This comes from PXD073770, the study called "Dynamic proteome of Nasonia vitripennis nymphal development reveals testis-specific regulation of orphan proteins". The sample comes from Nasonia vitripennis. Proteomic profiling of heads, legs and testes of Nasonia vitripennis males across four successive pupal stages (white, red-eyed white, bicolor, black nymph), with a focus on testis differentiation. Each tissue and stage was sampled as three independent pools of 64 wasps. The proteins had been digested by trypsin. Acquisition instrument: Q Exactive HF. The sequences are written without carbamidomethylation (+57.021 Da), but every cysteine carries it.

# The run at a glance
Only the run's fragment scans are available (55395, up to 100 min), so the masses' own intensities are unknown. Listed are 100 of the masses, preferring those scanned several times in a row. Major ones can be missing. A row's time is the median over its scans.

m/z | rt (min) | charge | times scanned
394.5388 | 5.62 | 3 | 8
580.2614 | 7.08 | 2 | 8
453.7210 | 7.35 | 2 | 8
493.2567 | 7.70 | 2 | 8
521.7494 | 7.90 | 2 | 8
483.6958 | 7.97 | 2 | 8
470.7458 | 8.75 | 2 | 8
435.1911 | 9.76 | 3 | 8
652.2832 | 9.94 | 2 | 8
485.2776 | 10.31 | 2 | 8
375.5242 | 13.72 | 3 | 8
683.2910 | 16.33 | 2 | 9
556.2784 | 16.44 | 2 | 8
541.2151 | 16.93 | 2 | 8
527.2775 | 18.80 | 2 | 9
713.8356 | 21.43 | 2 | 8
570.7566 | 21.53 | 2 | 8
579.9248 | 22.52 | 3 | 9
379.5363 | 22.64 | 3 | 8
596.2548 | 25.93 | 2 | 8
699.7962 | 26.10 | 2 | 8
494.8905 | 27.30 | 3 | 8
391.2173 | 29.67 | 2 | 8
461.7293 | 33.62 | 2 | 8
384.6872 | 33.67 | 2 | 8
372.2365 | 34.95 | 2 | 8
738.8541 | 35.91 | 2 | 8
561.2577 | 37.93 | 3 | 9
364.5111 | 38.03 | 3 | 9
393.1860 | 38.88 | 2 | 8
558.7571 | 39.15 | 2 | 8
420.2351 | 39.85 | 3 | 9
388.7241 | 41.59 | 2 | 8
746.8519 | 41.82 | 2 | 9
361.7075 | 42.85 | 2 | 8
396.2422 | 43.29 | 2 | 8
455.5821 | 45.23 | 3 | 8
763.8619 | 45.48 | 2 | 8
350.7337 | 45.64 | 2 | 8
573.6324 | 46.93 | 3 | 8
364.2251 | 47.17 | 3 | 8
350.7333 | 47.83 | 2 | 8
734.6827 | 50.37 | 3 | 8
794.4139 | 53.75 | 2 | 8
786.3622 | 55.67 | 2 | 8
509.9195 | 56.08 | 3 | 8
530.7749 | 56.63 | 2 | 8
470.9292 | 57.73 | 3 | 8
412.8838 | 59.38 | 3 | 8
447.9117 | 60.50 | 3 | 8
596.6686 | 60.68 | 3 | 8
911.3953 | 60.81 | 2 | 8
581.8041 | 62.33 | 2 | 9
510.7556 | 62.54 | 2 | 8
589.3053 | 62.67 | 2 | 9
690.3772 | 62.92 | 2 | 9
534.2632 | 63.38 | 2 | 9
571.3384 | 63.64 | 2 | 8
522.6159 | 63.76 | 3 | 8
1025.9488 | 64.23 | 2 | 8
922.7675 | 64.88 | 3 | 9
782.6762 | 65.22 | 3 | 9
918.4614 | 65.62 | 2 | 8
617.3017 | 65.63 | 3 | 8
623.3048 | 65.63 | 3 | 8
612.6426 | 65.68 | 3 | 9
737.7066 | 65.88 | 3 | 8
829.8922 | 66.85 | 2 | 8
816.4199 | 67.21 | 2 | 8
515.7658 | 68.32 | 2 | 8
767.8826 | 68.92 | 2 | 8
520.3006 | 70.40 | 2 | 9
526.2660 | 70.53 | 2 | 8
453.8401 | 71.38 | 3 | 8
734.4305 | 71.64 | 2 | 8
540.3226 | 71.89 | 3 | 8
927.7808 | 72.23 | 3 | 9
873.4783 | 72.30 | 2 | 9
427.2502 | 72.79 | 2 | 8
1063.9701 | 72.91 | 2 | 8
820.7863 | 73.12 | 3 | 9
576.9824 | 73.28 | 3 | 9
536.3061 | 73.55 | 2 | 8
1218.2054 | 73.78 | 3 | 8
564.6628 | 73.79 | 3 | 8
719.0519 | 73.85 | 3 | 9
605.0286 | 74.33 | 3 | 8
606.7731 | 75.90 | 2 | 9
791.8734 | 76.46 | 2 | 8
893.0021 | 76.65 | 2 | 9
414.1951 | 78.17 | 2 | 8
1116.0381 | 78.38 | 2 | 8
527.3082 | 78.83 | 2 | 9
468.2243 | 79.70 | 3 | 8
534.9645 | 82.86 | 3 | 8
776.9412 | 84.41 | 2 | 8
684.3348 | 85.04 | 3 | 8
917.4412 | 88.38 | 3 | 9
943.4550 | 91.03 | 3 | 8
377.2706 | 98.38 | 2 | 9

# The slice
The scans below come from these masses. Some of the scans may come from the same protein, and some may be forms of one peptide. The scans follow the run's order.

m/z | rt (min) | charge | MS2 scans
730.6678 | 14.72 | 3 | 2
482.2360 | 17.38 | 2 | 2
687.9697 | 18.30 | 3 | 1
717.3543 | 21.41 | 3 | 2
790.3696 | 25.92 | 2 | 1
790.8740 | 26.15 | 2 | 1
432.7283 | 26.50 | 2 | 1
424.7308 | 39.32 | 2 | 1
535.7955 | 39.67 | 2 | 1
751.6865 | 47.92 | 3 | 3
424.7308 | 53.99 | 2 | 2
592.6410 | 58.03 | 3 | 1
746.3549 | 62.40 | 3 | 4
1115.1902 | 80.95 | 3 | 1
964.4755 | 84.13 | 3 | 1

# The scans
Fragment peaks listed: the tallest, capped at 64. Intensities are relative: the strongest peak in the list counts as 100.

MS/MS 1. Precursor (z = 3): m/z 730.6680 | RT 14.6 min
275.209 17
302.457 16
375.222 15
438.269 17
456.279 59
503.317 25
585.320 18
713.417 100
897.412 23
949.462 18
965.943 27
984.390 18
Fragment annotation:
| m/z | ion |
|---|---|
| 275.21 | y2 +KK |
| 503.32 | y4 +EV |
| 949.46 | y8 |
| 897.41 | y15 2+ |
| 965.94 | y16 2+ +H |
| 984.39 | b8 |
Matches:
#1 VCHELESEKEDDSEEVKK	0.90
Protein: Peroxin-19 (100122352, A0A7M7GCY9)

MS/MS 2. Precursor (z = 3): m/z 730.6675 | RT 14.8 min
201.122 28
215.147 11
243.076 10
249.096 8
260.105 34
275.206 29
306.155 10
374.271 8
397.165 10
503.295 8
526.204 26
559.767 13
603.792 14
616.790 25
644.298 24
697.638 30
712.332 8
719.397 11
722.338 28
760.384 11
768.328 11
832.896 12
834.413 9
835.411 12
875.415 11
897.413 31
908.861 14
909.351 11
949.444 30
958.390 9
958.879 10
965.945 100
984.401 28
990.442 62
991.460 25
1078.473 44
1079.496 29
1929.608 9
Same precursor as scan 1 and at about the same time. Shared peaks include scan 1's b8, y2, y8, y15 2+ and y16 2+.
Fragment annotation:
| m/z | ion |
|---|---|
| 275.21 | y2 +KK |
| 374.27 | y3 +V |
| 719.40 | y6 +SEE |
| 834.41 | y7 +D |
| 949.44 | y8 +D |
| 1078.47 | y9 +E |
| 603.79 | y10 2+ +K |
| 832.90 | y14 2+ |
| 897.41 | y15 2+ +E |
| 965.95 | y16 2+ +H |
| 644.30 | y16 3+ |
| 697.64 | y17 3+ +C |
| 260.11 | b2 +VC |
| 397.17 | b3 +H |
| 526.20 | b4 +E |
| 768.33 | b6 +LE |
| 984.40 | b8 +SE |
| 908.86 | b15 2+ |
| 958.39 | b16 2+ +V |
Matches:
#1 VCHELESEKEDDSEEVKK	0.99
Protein: Peroxin-19 (100122352, A0A7M7GCY9)

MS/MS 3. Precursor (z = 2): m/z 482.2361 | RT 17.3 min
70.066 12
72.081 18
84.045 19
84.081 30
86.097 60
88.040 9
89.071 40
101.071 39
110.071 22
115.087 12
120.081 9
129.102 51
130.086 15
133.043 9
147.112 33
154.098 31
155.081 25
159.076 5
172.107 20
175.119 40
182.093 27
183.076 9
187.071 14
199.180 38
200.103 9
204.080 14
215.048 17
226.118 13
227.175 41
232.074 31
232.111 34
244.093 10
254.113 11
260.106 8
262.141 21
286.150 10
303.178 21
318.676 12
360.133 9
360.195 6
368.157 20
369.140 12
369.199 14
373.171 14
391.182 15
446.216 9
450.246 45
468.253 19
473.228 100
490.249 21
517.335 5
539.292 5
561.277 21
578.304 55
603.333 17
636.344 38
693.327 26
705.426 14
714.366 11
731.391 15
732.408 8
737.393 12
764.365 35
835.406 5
Fragment annotation:
| m/z | ion |
|---|---|
| 175.12 | y1 +R |
| 303.18 | y2 +Q |
| 450.25 | y3 +F |
| 578.30 | y4 +Q |
| 693.33 | y5 +D |
| 764.37 | y6 +A |
| 835.41 | y7 +A |
| 200.10 | b2 +QA |
| 286.15 | y2-NH3 |
| 561.28 | y4-NH3 |
| 182.09 | b2-H2O |
| 183.08 | b2-NH3 |
| 254.11 | b3-NH3 |
| 368.16 | b4-H2O |
| 369.14 | b4-NH3 |
| 101.07 | a1 |
| 172.11 | a2 |
| 473.23 | p-H2O 2+ |
| 84.05 | Q-NH3 immonium |
| 88.04 | D immonium |
| 120.08 | F immonium |
Matches:
#1 QAADQFQR	0.99
Protein: Peroxin-19 (100122352, A0A7M7GCY9)
Apparently also in the isolation window: ACQIVEDK (2+), giving y1 147.11, b2 232.07, y2 262.14, b3 360.13, y3 391.18, y4 490.25, y5 603.33, y6 731.39

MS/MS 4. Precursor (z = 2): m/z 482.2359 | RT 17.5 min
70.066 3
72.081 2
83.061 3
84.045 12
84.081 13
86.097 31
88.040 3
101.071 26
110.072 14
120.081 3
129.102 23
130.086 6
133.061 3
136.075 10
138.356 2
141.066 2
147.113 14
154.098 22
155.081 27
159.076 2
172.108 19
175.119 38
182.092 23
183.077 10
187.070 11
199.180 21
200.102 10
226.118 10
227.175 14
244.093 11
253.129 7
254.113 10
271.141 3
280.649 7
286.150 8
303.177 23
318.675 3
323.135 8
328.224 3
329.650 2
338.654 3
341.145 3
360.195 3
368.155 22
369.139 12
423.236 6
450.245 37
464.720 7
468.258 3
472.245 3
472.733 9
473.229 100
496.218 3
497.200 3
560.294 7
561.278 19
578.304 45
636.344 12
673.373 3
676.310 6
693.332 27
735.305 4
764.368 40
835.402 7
Same precursor as scan 3 and at about the same time. Recurring here: that scan's b2, y1, y2, y3, y4, y5, y6 and y7.
Fragment annotation:
| m/z | ion |
|---|---|
| 175.12 | y1 +R |
| 303.18 | y2 +Q |
| 450.25 | y3 +F |
| 578.30 | y4 +Q |
| 693.33 | y5 +D |
| 764.37 | y6 +A |
| 835.40 | y7 +A |
| 200.10 | b2 +QA |
| 271.14 | b3 +A |
| 286.15 | y2-NH3 |
| 560.29 | y4-H2O |
| 561.28 | y4-NH3 |
| 676.31 | y5-NH3 |
| 338.65 | y5-NH3 2+ |
| 182.09 | b2-H2O |
| 183.08 | b2-NH3 |
| 253.13 | b3-H2O |
| 254.11 | b3-NH3 |
| 368.16 | b4-H2O |
| 369.14 | b4-NH3 |
| 496.22 | b5-H2O |
| 497.20 | b5-NH3 |
| 101.07 | a1 |
| 172.11 | a2 |
| 473.23 | p-H2O 2+ |
| 159.08 | int AD-CO |
| 187.07 | int AD |
| 244.09 | int DQ |
| 84.05 | Q-NH3 immonium |
| 88.04 | D immonium |
| 120.08 | F immonium |
Matches:
#1 QAADQFQR	0.99
Protein: Peroxin-19 (100122352, A0A7M7GCY9)

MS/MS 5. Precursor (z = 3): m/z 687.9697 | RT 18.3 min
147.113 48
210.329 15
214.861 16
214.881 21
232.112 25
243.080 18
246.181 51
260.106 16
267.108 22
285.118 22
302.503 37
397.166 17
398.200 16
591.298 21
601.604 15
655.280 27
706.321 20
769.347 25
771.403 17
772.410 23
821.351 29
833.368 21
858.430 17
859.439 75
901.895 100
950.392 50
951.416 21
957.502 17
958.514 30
Against scan 2, this peptide measures about 128.09 Da lighter. The peaks in common include scan 2's b2 and b3. Moved by the same mass: scan 2's y2 to 147.11 (y1 here), y3 to 246.18 (y2 here), y6 to 591.30 (y5 here), y7 to 706.32 (y6 here), y8 to 821.35 (y7 here).
Fragment annotation:
| m/z | ion |
|---|---|
| 147.11 | y1 +K |
| 246.18 | y2 +V |
| 591.30 | y5 +SEE |
| 706.32 | y6 +D |
| 821.35 | y7 +D |
| 950.39 | y8 +E |
| 833.37 | y14 2+ |
| 901.90 | y15 2+ +H |
| 601.60 | y15 3+ |
| 260.11 | b2 +VC |
| 397.17 | b3 +H |
| 232.11 | a2 |
| 267.11 | int HE |
Matches:
#1 VCHELESEKEDDSEEVK	0.99
Protein: Peroxin-19 (100122352, A0A7M7GCY9)

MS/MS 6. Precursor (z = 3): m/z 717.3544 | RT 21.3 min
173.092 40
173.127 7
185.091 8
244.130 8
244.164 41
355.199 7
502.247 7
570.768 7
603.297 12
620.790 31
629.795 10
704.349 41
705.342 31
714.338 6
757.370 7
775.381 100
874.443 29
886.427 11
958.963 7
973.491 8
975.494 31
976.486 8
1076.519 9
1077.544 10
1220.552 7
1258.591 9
Fragment annotation:
| m/z | ion |
|---|---|
| 244.16 | y2 +PK |
| 502.25 | y4 +EE |
| 603.30 | y5 +T |
| 704.35 | y6 +T |
| 775.38 | y7 +A |
| 874.44 | y8 +V |
| 975.49 | y9 +T |
| 173.09 | b2 +TA |
| 244.13 | b3 +A |
| 886.43 | b9 |
| 355.20 | y3-H2O |
| 757.37 | y7-H2O |
| 1258.59 | b13-H2O |
| 629.80 | b13-H2O 2+ |
Matches:
#1 TAAAQKEDASTTTVATTEEPK	0.99
Protein: Peroxin-19 (100122352, A0A7M7GCY9)

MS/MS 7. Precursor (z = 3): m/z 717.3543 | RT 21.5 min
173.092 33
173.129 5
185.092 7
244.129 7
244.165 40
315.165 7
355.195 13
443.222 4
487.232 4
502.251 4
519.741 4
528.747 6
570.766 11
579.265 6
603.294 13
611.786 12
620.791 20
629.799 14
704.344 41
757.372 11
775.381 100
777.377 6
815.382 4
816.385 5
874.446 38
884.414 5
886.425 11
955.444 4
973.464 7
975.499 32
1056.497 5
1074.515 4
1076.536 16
The same precursor as scan 6 and at about the same time. Shared peaks include that scan's b9, y2, y4, y5, y6, y7, y8 and y9.
Fragment annotation:
| m/z | ion |
|---|---|
| 244.17 | y2 +PK |
| 502.25 | y4 +EE |
| 603.29 | y5 +T |
| 704.34 | y6 +T |
| 775.38 | y7 +A |
| 874.45 | y8 +V |
| 975.50 | y9 +T |
| 1076.54 | y10 +T |
| 173.09 | b2 +TA |
| 244.13 | b3 +A |
| 315.17 | b4 +A |
| 443.22 | b5 +Q |
| 815.38 | b8 +KED |
| 886.43 | b9 +A |
| 973.46 | b10 +S |
| 487.23 | b10 2+ |
| 1074.52 | b11 +T |
| 355.20 | y3-H2O |
| 757.37 | y7-H2O |
| 955.44 | b10-H2O |
| 1056.50 | b11-H2O |
| 528.75 | b11-H2O 2+ |
| 579.27 | b12-H2O 2+ |
| 629.80 | b13-H2O 2+ |
| 816.39 | b17-NH3 2+ |
Matches:
#1 TAAAQKEDASTTTVATTEEPK	0.99
Protein: Peroxin-19 (100122352, A0A7M7GCY9)

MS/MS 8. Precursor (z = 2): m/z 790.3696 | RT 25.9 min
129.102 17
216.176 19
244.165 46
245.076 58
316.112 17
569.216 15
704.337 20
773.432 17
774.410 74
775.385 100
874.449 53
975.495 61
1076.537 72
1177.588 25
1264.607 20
Compared with scan 7, the neutral mass is about 570.32 Da lighter. Shared peaks include that scan's y2, y6, y7, y8, y9 and y10. Moved by the same mass: that scan's b9 to 316.11 (b3 here).
Fragment annotation:
| m/z | ion |
|---|---|
| 244.17 | y2 +PK |
| 704.34 | y6 |
| 775.39 | y7 +A |
| 874.45 | y8 +V |
| 975.50 | y9 +T |
| 1076.54 | y10 +T |
| 1177.59 | y11 +T |
| 1264.61 | y12 +S |
| 245.08 | b2 +ED |
| 316.11 | b3 +A |
| 129.10 | y1-H2O |
Matches:
#1 EDASTTTVATTEEPK	0.99
Protein: Peroxin-19 (100122352, A0A7M7GCY9)

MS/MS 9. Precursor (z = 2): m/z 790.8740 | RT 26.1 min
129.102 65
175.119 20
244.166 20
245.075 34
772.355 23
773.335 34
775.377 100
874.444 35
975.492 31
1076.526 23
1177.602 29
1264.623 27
Fragment annotation:
| m/z | ion |
|---|---|
| 244.17 | y2 +PK |
| 775.38 | y7 |
| 874.44 | y8 +V |
| 975.49 | y9 +T |
| 1076.53 | y10 +T |
| 1177.60 | y11 +T |
| 1264.62 | y12 +S |
| 245.08 | b2 +ED |
| 129.10 | y1-H2O |
Matches:
#1 EDASTTTVATTEEPK picked at isotope +1	0.99
Protein: Peroxin-19 (100122352, A0A7M7GCY9)

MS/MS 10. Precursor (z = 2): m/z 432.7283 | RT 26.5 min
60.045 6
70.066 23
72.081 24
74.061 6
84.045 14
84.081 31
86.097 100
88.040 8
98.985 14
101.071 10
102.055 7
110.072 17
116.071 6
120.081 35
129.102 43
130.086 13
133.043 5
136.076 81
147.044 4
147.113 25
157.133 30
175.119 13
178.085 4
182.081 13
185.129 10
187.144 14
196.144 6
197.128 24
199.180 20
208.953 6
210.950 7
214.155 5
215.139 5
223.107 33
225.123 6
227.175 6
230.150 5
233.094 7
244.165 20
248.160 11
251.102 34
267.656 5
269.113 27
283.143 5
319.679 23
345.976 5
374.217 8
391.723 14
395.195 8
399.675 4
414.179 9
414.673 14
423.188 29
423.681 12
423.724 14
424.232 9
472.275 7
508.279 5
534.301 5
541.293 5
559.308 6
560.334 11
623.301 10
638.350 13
Fragment annotation:
| m/z | ion |
|---|---|
| 147.11 | y1 +K |
| 248.16 | y2 +T |
| 395.20 | y3 +M[+15.9949] |
| 508.28 | y4 +L |
| 623.30 | y5 +D |
| 129.10 | y1-H2O |
| 130.09 | y1-NH3 |
| 230.15 | y2-H2O |
| 559.31 | y5-CH4SO |
| 225.12 | b2-NH3 |
| 101.07 | a1 |
| 214.16 | a2 |
| 423.72 | p-H2O 2+ |
| 74.06 | T immonium |
| 84.05 | Q-NH3 immonium |
| 84.08 | K-NH3 immonium |
| 86.10 | L/I immonium |
| 88.04 | D immonium |
Matches:
#1 QLDLM[+15.9949]TK	0.99
Protein: Peroxin-19 (100122352, A0A7M7GCY9)

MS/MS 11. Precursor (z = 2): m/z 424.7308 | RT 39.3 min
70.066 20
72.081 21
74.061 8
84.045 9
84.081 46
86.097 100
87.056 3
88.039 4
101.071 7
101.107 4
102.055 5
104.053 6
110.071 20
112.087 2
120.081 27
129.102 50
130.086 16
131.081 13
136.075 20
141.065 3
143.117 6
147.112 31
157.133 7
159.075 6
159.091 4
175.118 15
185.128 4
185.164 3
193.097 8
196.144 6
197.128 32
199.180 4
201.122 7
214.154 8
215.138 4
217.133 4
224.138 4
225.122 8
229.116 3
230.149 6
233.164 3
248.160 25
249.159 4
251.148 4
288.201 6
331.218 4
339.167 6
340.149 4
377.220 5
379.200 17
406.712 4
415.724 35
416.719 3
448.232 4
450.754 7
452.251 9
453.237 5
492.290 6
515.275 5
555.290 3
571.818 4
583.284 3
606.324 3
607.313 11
Against scan 10, this peptide measures about 16.00 Da lighter. The peaks in common include that scan's y1 and y2. Shifted by that mass: that scan's y3 to 379.20, y5 to 607.31.
Fragment annotation:
| m/z | ion |
|---|---|
| 147.11 | y1 +K |
| 248.16 | y2 +T |
| 379.20 | y3 +M |
| 607.31 | y5 +DL |
| 129.10 | y1-H2O |
| 130.09 | y1-NH3 |
| 230.15 | y2-H2O |
| 224.14 | b2-H2O |
| 225.12 | b2-NH3 |
| 339.17 | b3-H2O |
| 340.15 | b3-NH3 |
| 452.25 | b4-H2O |
| 453.24 | b4-NH3 |
| 583.28 | b5-H2O |
| 101.07 | a1 |
| 214.15 | a2 |
| 415.72 | p-H2O 2+ |
| 201.12 | int LD-CO |
| 229.12 | int LD |
| 74.06 | T immonium |
| 84.05 | Q-NH3 immonium |
| 84.08 | K-NH3 immonium |
| 86.10 | L/I immonium |
| 88.04 | D immonium |
| 101.11 | K immonium |
| 104.05 | M immonium |
Matches:
#1 QLDLMTK	0.99
Protein: Peroxin-19 (100122352, A0A7M7GCY9)

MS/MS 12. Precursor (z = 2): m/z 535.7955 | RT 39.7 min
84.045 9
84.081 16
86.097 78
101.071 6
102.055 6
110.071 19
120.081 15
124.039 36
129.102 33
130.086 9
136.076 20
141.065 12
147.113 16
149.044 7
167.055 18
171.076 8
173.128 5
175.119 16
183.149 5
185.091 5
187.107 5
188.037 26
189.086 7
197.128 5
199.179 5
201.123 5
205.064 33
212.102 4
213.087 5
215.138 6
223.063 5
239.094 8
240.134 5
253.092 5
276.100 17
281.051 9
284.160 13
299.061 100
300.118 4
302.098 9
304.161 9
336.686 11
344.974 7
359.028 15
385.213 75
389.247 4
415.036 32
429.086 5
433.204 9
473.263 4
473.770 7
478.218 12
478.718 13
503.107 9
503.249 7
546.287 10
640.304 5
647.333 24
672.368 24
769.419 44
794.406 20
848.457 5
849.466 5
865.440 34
Fragment annotation:
| m/z | ion |
|---|---|
| 175.12 | y1 +R |
| 389.25 | y3 +LT |
| 672.37 | y6 +PAD |
| 336.69 | y6 2+ |
| 769.42 | y7 +P |
| 385.21 | y7 2+ |
| 189.09 | b2 +ST |
| 171.08 | b2-H2O |
| 284.16 | b3-H2O |
| 86.10 | L/I immonium |
Matches:
#1 STLPPADLTR	0.99
Protein: Peroxin-19 (100122352, A0A7M7GCY9)
Apparently also in the isolation window: GM[+15.9949]AFTIEER (2+), giving b2 205.06, b3 276.10, y2 304.16, y3 433.20, y4 546.29, y5 647.33, y6 794.41, y7 865.44

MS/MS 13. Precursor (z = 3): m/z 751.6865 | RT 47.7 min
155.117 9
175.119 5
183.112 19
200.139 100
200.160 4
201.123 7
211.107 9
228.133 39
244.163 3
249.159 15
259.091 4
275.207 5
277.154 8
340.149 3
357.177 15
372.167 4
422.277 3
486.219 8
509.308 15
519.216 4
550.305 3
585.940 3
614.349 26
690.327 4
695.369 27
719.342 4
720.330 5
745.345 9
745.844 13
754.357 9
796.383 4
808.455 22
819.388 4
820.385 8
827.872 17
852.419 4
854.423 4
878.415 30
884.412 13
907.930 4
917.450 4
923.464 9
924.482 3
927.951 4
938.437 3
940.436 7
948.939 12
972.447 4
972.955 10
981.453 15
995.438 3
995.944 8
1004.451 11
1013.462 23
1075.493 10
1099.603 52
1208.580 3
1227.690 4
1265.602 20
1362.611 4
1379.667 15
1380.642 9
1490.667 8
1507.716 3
Fragment annotation:
| m/z | ion |
|---|---|
| 275.21 | y2 +KK |
| 422.28 | y3 +F |
| 509.31 | y4 +S |
| 695.37 | y6 +GE |
| 808.46 | y7 +L |
| 1208.58 | y11 |
| 1265.60 | y12 +G |
| 1379.67 | y13 +N |
| 690.33 | y13 2+ |
| 1507.72 | y14 +Q |
| 754.36 | y14 2+ |
| 827.87 | y15 2+ +M[+15.9949] |
| 884.41 | y16 2+ +L |
| 948.94 | y17 2+ +E |
| 1013.46 | y18 2+ +E |
| 228.13 | b2 +NL |
| 357.18 | b3 +E |
| 486.22 | b4 +E |
| 1362.61 | y13-NH3 |
| 1490.67 | y14-NH3 |
| 745.35 | y14-H2O 2+ |
| 745.84 | y14-NH3 2+ |
| 852.42 | y16-CH4SO 2+ |
| 940.44 | y17-NH3 2+ |
| 1004.45 | y18-H2O 2+ |
| 211.11 | b2-NH3 |
| 340.15 | b3-NH3 |
| 200.14 | a2 |
| 259.09 | int EE |
Matches:
#1 NLEELM[+15.9949]QNGGNNDLGESFKK	0.99
Protein: Peroxin-19 (100122352, A0A7M7GCY9)

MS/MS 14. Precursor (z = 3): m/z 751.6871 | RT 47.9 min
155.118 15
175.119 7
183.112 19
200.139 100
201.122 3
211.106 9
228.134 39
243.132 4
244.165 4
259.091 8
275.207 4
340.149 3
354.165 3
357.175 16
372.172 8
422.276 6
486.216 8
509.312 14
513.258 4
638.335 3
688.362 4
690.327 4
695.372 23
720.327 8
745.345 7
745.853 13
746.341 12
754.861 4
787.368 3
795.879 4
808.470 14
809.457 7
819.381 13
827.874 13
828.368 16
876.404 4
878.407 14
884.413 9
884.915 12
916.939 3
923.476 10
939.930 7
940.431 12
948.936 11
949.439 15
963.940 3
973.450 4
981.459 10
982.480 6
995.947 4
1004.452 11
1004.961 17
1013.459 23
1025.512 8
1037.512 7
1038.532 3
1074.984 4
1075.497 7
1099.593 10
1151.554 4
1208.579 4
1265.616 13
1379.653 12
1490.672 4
Same precursor as scan 13 and at about the same time. The peaks in common include that scan's y11, y12, y13, y13 2+, y15 2+, y16 2+, y17 2+ and y18 2+.
Fragment annotation:
| m/z | ion |
|---|---|
| 275.21 | y2 +KK |
| 422.28 | y3 +F |
| 509.31 | y4 +S |
| 695.37 | y6 +GE |
| 808.47 | y7 +L |
| 923.48 | y8 +D |
| 1037.51 | y9 +N |
| 1151.55 | y10 +N |
| 1208.58 | y11 +G |
| 1265.62 | y12 +G |
| 1379.65 | y13 +N |
| 690.33 | y13 2+ |
| 827.87 | y15 2+ +M[+15.9949]Q |
| 884.41 | y16 2+ +L |
| 948.94 | y17 2+ +E |
| 1013.46 | y18 2+ +E |
| 228.13 | b2 +NL |
| 357.18 | b3 +E |
| 486.22 | b4 +E |
| 746.34 | b6 +LM[+15.9949] |
| 1490.67 | y14-NH3 |
| 745.35 | y14-H2O 2+ |
| 745.85 | y14-NH3 2+ |
| 795.88 | y15-CH4SO 2+ |
| 916.94 | y17-CH4SO 2+ |
| 939.93 | y17-H2O 2+ |
| 940.43 | y17-NH3 2+ |
| 981.46 | y18-CH4SO 2+ |
| 1004.45 | y18-H2O 2+ |
| 1004.96 | y18-NH3 2+ |
| 211.11 | b2-NH3 |
| 340.15 | b3-NH3 |
| 200.14 | a2 |
| 243.13 | int LE |
| 259.09 | int EE |
| 354.17 | int LEE-H2O |
| 372.17 | int LEE |
| 884.92 | y16 2+ 13C |
| 949.44 | y17 2+ 13C |
Matches:
#1 NLEELM[+15.9949]QNGGNNDLGESFKK	0.99
Protein: Peroxin-19 (100122352, A0A7M7GCY9)

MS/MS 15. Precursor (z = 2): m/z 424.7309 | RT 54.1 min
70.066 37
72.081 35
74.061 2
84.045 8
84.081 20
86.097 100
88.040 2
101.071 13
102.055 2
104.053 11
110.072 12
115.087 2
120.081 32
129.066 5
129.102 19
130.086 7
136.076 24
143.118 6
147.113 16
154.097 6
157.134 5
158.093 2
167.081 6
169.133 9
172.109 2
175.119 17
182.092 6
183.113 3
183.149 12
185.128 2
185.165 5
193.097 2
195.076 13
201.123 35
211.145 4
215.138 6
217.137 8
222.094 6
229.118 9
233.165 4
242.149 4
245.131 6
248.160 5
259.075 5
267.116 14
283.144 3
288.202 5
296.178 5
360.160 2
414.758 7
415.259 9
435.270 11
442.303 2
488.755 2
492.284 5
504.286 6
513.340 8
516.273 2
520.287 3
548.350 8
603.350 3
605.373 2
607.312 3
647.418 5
Fragment annotation:
| m/z | ion |
|---|---|
| 147.11 | y1 +K |
| 248.16 | y2 +T |
| 492.28 | y4 +ML |
| 607.31 | y5 +D |
| 129.07 | b2 +GA |
| 242.15 | b3 +L |
| 129.10 | y1-H2O |
| 130.09 | y1-NH3 |
| 101.07 | a2 |
| 360.16 | int LDM |
| 74.06 | T immonium |
| 84.08 | K-NH3 immonium |
| 86.10 | L/I immonium |
| 88.04 | D immonium |
| 104.05 | M immonium |
Matches:
#1 GALDMLTK	0.40
#2 QLDLMTK	0.20

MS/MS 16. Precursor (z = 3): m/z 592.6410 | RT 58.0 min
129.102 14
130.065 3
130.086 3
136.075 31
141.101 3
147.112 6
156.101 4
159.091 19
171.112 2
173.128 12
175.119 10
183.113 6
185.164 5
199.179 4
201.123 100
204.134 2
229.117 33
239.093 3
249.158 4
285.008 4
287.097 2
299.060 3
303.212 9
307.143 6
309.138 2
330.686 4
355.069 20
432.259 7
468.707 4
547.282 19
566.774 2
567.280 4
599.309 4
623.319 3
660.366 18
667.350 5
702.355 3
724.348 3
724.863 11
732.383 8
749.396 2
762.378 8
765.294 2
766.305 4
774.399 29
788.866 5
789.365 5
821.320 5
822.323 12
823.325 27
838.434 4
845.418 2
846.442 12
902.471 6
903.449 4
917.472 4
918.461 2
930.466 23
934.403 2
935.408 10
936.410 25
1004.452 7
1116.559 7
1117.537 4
Fragment annotation:
| m/z | ion |
|---|---|
| 175.12 | y1 +R |
| 303.21 | y2 +K |
| 432.26 | y3 +E |
| 547.28 | y4 +D |
| 660.37 | y5 +L |
| 330.69 | y5 2+ |
| 846.44 | y6 +W |
| 917.47 | y7 +A |
| 667.35 | y10 2+ +RYP |
| 724.86 | y11 2+ +D |
| 774.40 | y12 2+ +V |
| 229.12 | b2 +DL |
| 599.31 | b5 +VDR |
| 762.38 | b6 +Y |
| 930.47 | b8 +PA |
| 1116.56 | b9 +W |
| 201.12 | a2 |
| 902.47 | a8 |
| 136.08 | Y immonium |
| 159.09 | W immonium |
Matches:
#1 DLVDRYPAWLDEKR	0.99
Protein: Peroxin-19 (100122352, A0A7M7GCY9)

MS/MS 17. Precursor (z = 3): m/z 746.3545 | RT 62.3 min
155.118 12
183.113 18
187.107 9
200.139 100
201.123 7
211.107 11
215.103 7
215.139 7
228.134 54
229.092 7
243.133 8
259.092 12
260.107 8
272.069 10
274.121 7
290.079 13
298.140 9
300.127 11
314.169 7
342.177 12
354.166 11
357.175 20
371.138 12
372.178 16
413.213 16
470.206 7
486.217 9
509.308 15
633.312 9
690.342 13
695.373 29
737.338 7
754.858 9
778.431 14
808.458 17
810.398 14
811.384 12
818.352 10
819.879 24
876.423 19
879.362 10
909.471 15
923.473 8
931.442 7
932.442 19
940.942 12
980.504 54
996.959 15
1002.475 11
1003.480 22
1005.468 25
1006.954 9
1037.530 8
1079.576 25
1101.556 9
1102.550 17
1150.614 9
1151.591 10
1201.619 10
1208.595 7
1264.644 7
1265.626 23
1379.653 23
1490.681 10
Compared with scan 13, this peptide measures about 16.00 Da lighter. The peaks in common include scan 13's b4, y4, y6, y7, y11, y12, y13 and y13 2+. Moved by the same mass, divided by the ion's charge: that scan's y15 2+ to 819.88, y16 2+ to 876.42, y17 2+ to 940.94, y18 2+ to 1005.47.
Fragment annotation:
| m/z | ion |
|---|---|
| 509.31 | y4 |
| 695.37 | y6 +GE |
| 808.46 | y7 +L |
| 923.47 | y8 +D |
| 1037.53 | y9 +N |
| 1151.59 | y10 +N |
| 1208.60 | y11 +G |
| 1265.63 | y12 +G |
| 633.31 | y12 2+ |
| 1379.65 | y13 +N |
| 690.34 | y13 2+ |
| 819.88 | y15 2+ +MQ |
| 876.42 | y16 2+ +L |
| 940.94 | y17 2+ +E |
| 1005.47 | y18 2+ +E |
| 228.13 | b2 +NL |
| 357.18 | b3 +E |
| 486.22 | b4 +E |
| 1490.68 | y14-NH3 |
| 932.44 | y17-NH3 2+ |
| 996.96 | y18-NH3 2+ |
| 211.11 | b2-NH3 |
| 200.14 | a2 |
| 215.14 | int LE-CO |
| 229.09 | int NN |
| 243.13 | int LE |
| 259.09 | int EE |
| 260.11 | int MQ |
| 354.17 | int LEE-H2O |
| 372.18 | int LEE |
Matches:
#1 NLEELMQNGGNNDLGESFKK	0.99
Protein: Peroxin-19 (100122352, A0A7M7GCY9)

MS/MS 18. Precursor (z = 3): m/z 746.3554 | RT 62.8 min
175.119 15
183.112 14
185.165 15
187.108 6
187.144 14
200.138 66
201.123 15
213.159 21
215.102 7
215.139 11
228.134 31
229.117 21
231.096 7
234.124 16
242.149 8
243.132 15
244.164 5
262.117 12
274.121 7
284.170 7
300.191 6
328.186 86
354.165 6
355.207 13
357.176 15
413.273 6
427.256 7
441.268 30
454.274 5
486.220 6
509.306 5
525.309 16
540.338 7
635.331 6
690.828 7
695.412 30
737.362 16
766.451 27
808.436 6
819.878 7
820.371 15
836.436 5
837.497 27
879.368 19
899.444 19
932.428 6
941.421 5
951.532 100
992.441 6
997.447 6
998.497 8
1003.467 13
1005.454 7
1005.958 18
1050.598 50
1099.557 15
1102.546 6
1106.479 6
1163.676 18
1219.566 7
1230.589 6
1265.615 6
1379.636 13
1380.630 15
The same precursor as scan 17. Shared peaks include that scan's b2, b3, b4, y4, y12, y13, y15 2+ and y18 2+.
Fragment annotation:
| m/z | ion |
|---|---|
| 509.31 | y4 |
| 1265.62 | y12 |
| 1379.64 | y13 +N |
| 819.88 | y15 2+ +MQ |
| 1005.45 | y18 2+ +EEL |
| 228.13 | b2 +NL |
| 357.18 | b3 +E |
| 486.22 | b4 +E |
| 932.43 | y17-NH3 2+ |
| 200.14 | a2 |
| 1380.63 | y13 13C |
Matches:
#1 NLEELMQNGGNNDLGESFKK	0.90
Protein: Peroxin-19 (100122352, A0A7M7GCY9)
Apparently also in the isolation window: LDVLVNAAGIAVAHK (2+), giving b2 229.12, y2 284.17, b3 328.19, y3 355.21, b4 441.27, y4 454.27, y5 525.31, b5 540.34, y8 766.45, y9 837.50, y10 951.53, y11 1050.60

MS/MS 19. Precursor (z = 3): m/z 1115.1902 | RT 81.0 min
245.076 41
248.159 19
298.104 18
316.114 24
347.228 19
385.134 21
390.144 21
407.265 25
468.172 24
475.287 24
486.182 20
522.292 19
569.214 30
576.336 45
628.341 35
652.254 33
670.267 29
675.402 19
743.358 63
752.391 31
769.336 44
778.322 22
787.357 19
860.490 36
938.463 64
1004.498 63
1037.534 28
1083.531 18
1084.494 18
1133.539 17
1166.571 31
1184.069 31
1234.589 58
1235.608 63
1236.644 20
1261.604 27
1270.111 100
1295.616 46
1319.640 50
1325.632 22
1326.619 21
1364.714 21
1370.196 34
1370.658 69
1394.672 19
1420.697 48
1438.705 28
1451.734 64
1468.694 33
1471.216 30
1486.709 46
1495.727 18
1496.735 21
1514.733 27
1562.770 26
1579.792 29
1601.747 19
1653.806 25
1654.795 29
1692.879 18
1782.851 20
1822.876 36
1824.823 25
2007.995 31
Against scan 8, the neutral mass is about 1763.82 Da heavier. The peaks in common include scan 8's b2 and b3. Moved by the same mass: that scan's y2 to 2008.00 (y17 here).
Fragment annotation:
| m/z | ion |
|---|---|
| 407.27 | y3 +FLK |
| 522.29 | y4 +D |
| 752.39 | y6 +TE |
| 938.46 | y7 +W |
| 1037.53 | y8 +V |
| 1166.57 | y9 +E |
| 1295.62 | y10 +E |
| 1394.67 | y11 +V |
| 1495.73 | y12 +T |
| 1653.81 | y14 +GT |
| 1782.85 | y15 +E |
| 2008.00 | y17 +PK |
| 1004.50 | y17 2+ |
| 1133.54 | y19 2+ +EE |
| 1184.07 | y20 2+ +T |
| 1234.59 | y21 2+ +T |
| 1270.11 | y22 2+ +A |
| 1319.64 | y23 2+ +V |
| 1420.70 | y25 2+ +TT |
| 1471.22 | y26 2+ +T |
| 1514.73 | y27 2+ +S |
| 245.08 | b2 +ED |
| 316.11 | b3 +A |
| 1261.60 | y22-NH3 2+ |
| 298.10 | b3-H2O |
| 385.13 | b4-H2O |
| 486.18 | b5-H2O |
| 787.36 | b8-H2O |
| 1496.74 | y12 13C |
Matches:
#1 EDASTTTVATTEEPKEGTTVEEVWTEDFLK	0.99
Protein: Peroxin-19 (100122352, A0A7M7GCY9)

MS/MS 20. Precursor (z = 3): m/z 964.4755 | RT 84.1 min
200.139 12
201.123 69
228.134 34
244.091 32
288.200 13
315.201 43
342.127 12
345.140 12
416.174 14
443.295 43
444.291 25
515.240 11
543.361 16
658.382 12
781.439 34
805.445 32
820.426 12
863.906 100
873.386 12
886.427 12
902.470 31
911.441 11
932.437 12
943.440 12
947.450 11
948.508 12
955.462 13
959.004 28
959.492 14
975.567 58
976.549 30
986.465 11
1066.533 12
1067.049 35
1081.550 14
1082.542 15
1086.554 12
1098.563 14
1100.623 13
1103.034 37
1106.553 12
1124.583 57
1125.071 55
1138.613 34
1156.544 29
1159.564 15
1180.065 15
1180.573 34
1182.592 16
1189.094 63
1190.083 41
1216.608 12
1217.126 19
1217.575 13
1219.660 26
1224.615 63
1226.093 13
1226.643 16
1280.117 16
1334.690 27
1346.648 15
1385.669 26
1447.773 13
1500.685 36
Fragment annotation:
| m/z | ion |
|---|---|
| 315.20 | y3 +PAK |
| 443.30 | y4 +K |
| 820.43 | y7 +DFD |
| 948.51 | y8 +K |
| 1219.66 | y11 +SAL |
| 1334.69 | y12 +D |
| 1447.77 | y13 +L |
| 902.47 | y16 2+ +NEL |
| 959.00 | y17 2+ +L |
| 1067.05 | y19 2+ +SE |
| 1124.58 | y20 2+ +D |
| 1189.09 | y21 2+ +E |
| 1224.62 | y22 2+ +A |
| 201.12 | b2 +VT |
| 515.24 | b5 +DQA |
| 200.14 | y2-H2O |
| 1180.07 | y21-H2O 2+ |
| 1180.57 | y21-NH3 2+ |
| 1280.12 | b23-H2O 2+ |
| 345.14 | int TDQ |
| 416.17 | int TDQA |
Matches:
#1 VTDQAEDSELNELLDSALKDFDKPAK	0.99
Protein: Peroxin-19 (100122352, A0A7M7GCY9)

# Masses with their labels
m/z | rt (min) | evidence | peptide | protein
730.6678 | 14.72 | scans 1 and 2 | VCHELESEKEDDSEEVKK | Peroxin-19 (A0A7M7GCY9)
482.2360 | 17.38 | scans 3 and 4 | QAADQFQR | Peroxin-19 (A0A7M7GCY9)
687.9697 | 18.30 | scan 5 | VCHELESEKEDDSEEVK | Peroxin-19 (A0A7M7GCY9)
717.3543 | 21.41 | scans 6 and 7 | TAAAQKEDASTTTVATTEEPK | Peroxin-19 (A0A7M7GCY9)
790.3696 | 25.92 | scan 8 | EDASTTTVATTEEPK | Peroxin-19 (A0A7M7GCY9)
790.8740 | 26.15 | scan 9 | EDASTTTVATTEEPK picked at isotope +1 | Peroxin-19 (A0A7M7GCY9)
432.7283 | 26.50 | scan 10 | QLDLM[+15.9949]TK | Peroxin-19 (A0A7M7GCY9)
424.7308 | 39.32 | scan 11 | QLDLMTK | Peroxin-19 (A0A7M7GCY9)
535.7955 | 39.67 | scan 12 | STLPPADLTR | Peroxin-19 (A0A7M7GCY9)
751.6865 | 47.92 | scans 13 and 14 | NLEELM[+15.9949]QNGGNNDLGESFKK | Peroxin-19 (A0A7M7GCY9)
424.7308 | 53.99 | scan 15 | GALDMLTK (only a guess) | -
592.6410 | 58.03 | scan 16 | DLVDRYPAWLDEKR | Peroxin-19 (A0A7M7GCY9)
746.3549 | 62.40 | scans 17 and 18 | NLEELMQNGGNNDLGESFKK | Peroxin-19 (A0A7M7GCY9)
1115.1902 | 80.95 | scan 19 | EDASTTTVATTEEPKEGTTVEEVWTEDFLK | Peroxin-19 (A0A7M7GCY9)
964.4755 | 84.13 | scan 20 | VTDQAEDSELNELLDSALKDFDKPAK | Peroxin-19 (A0A7M7GCY9)

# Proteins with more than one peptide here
- Scans 1, 2, 3, 4, 5, 6, 7, 8, 9, 10, 11, 12, 13, 14, 16, 17, 18, 19 and 20: 11 peptides of Peroxin-19 (100122352, A0A7M7GCY9). These scans cover residues 7-96, 189-212 and 216-240 of its 301 residues.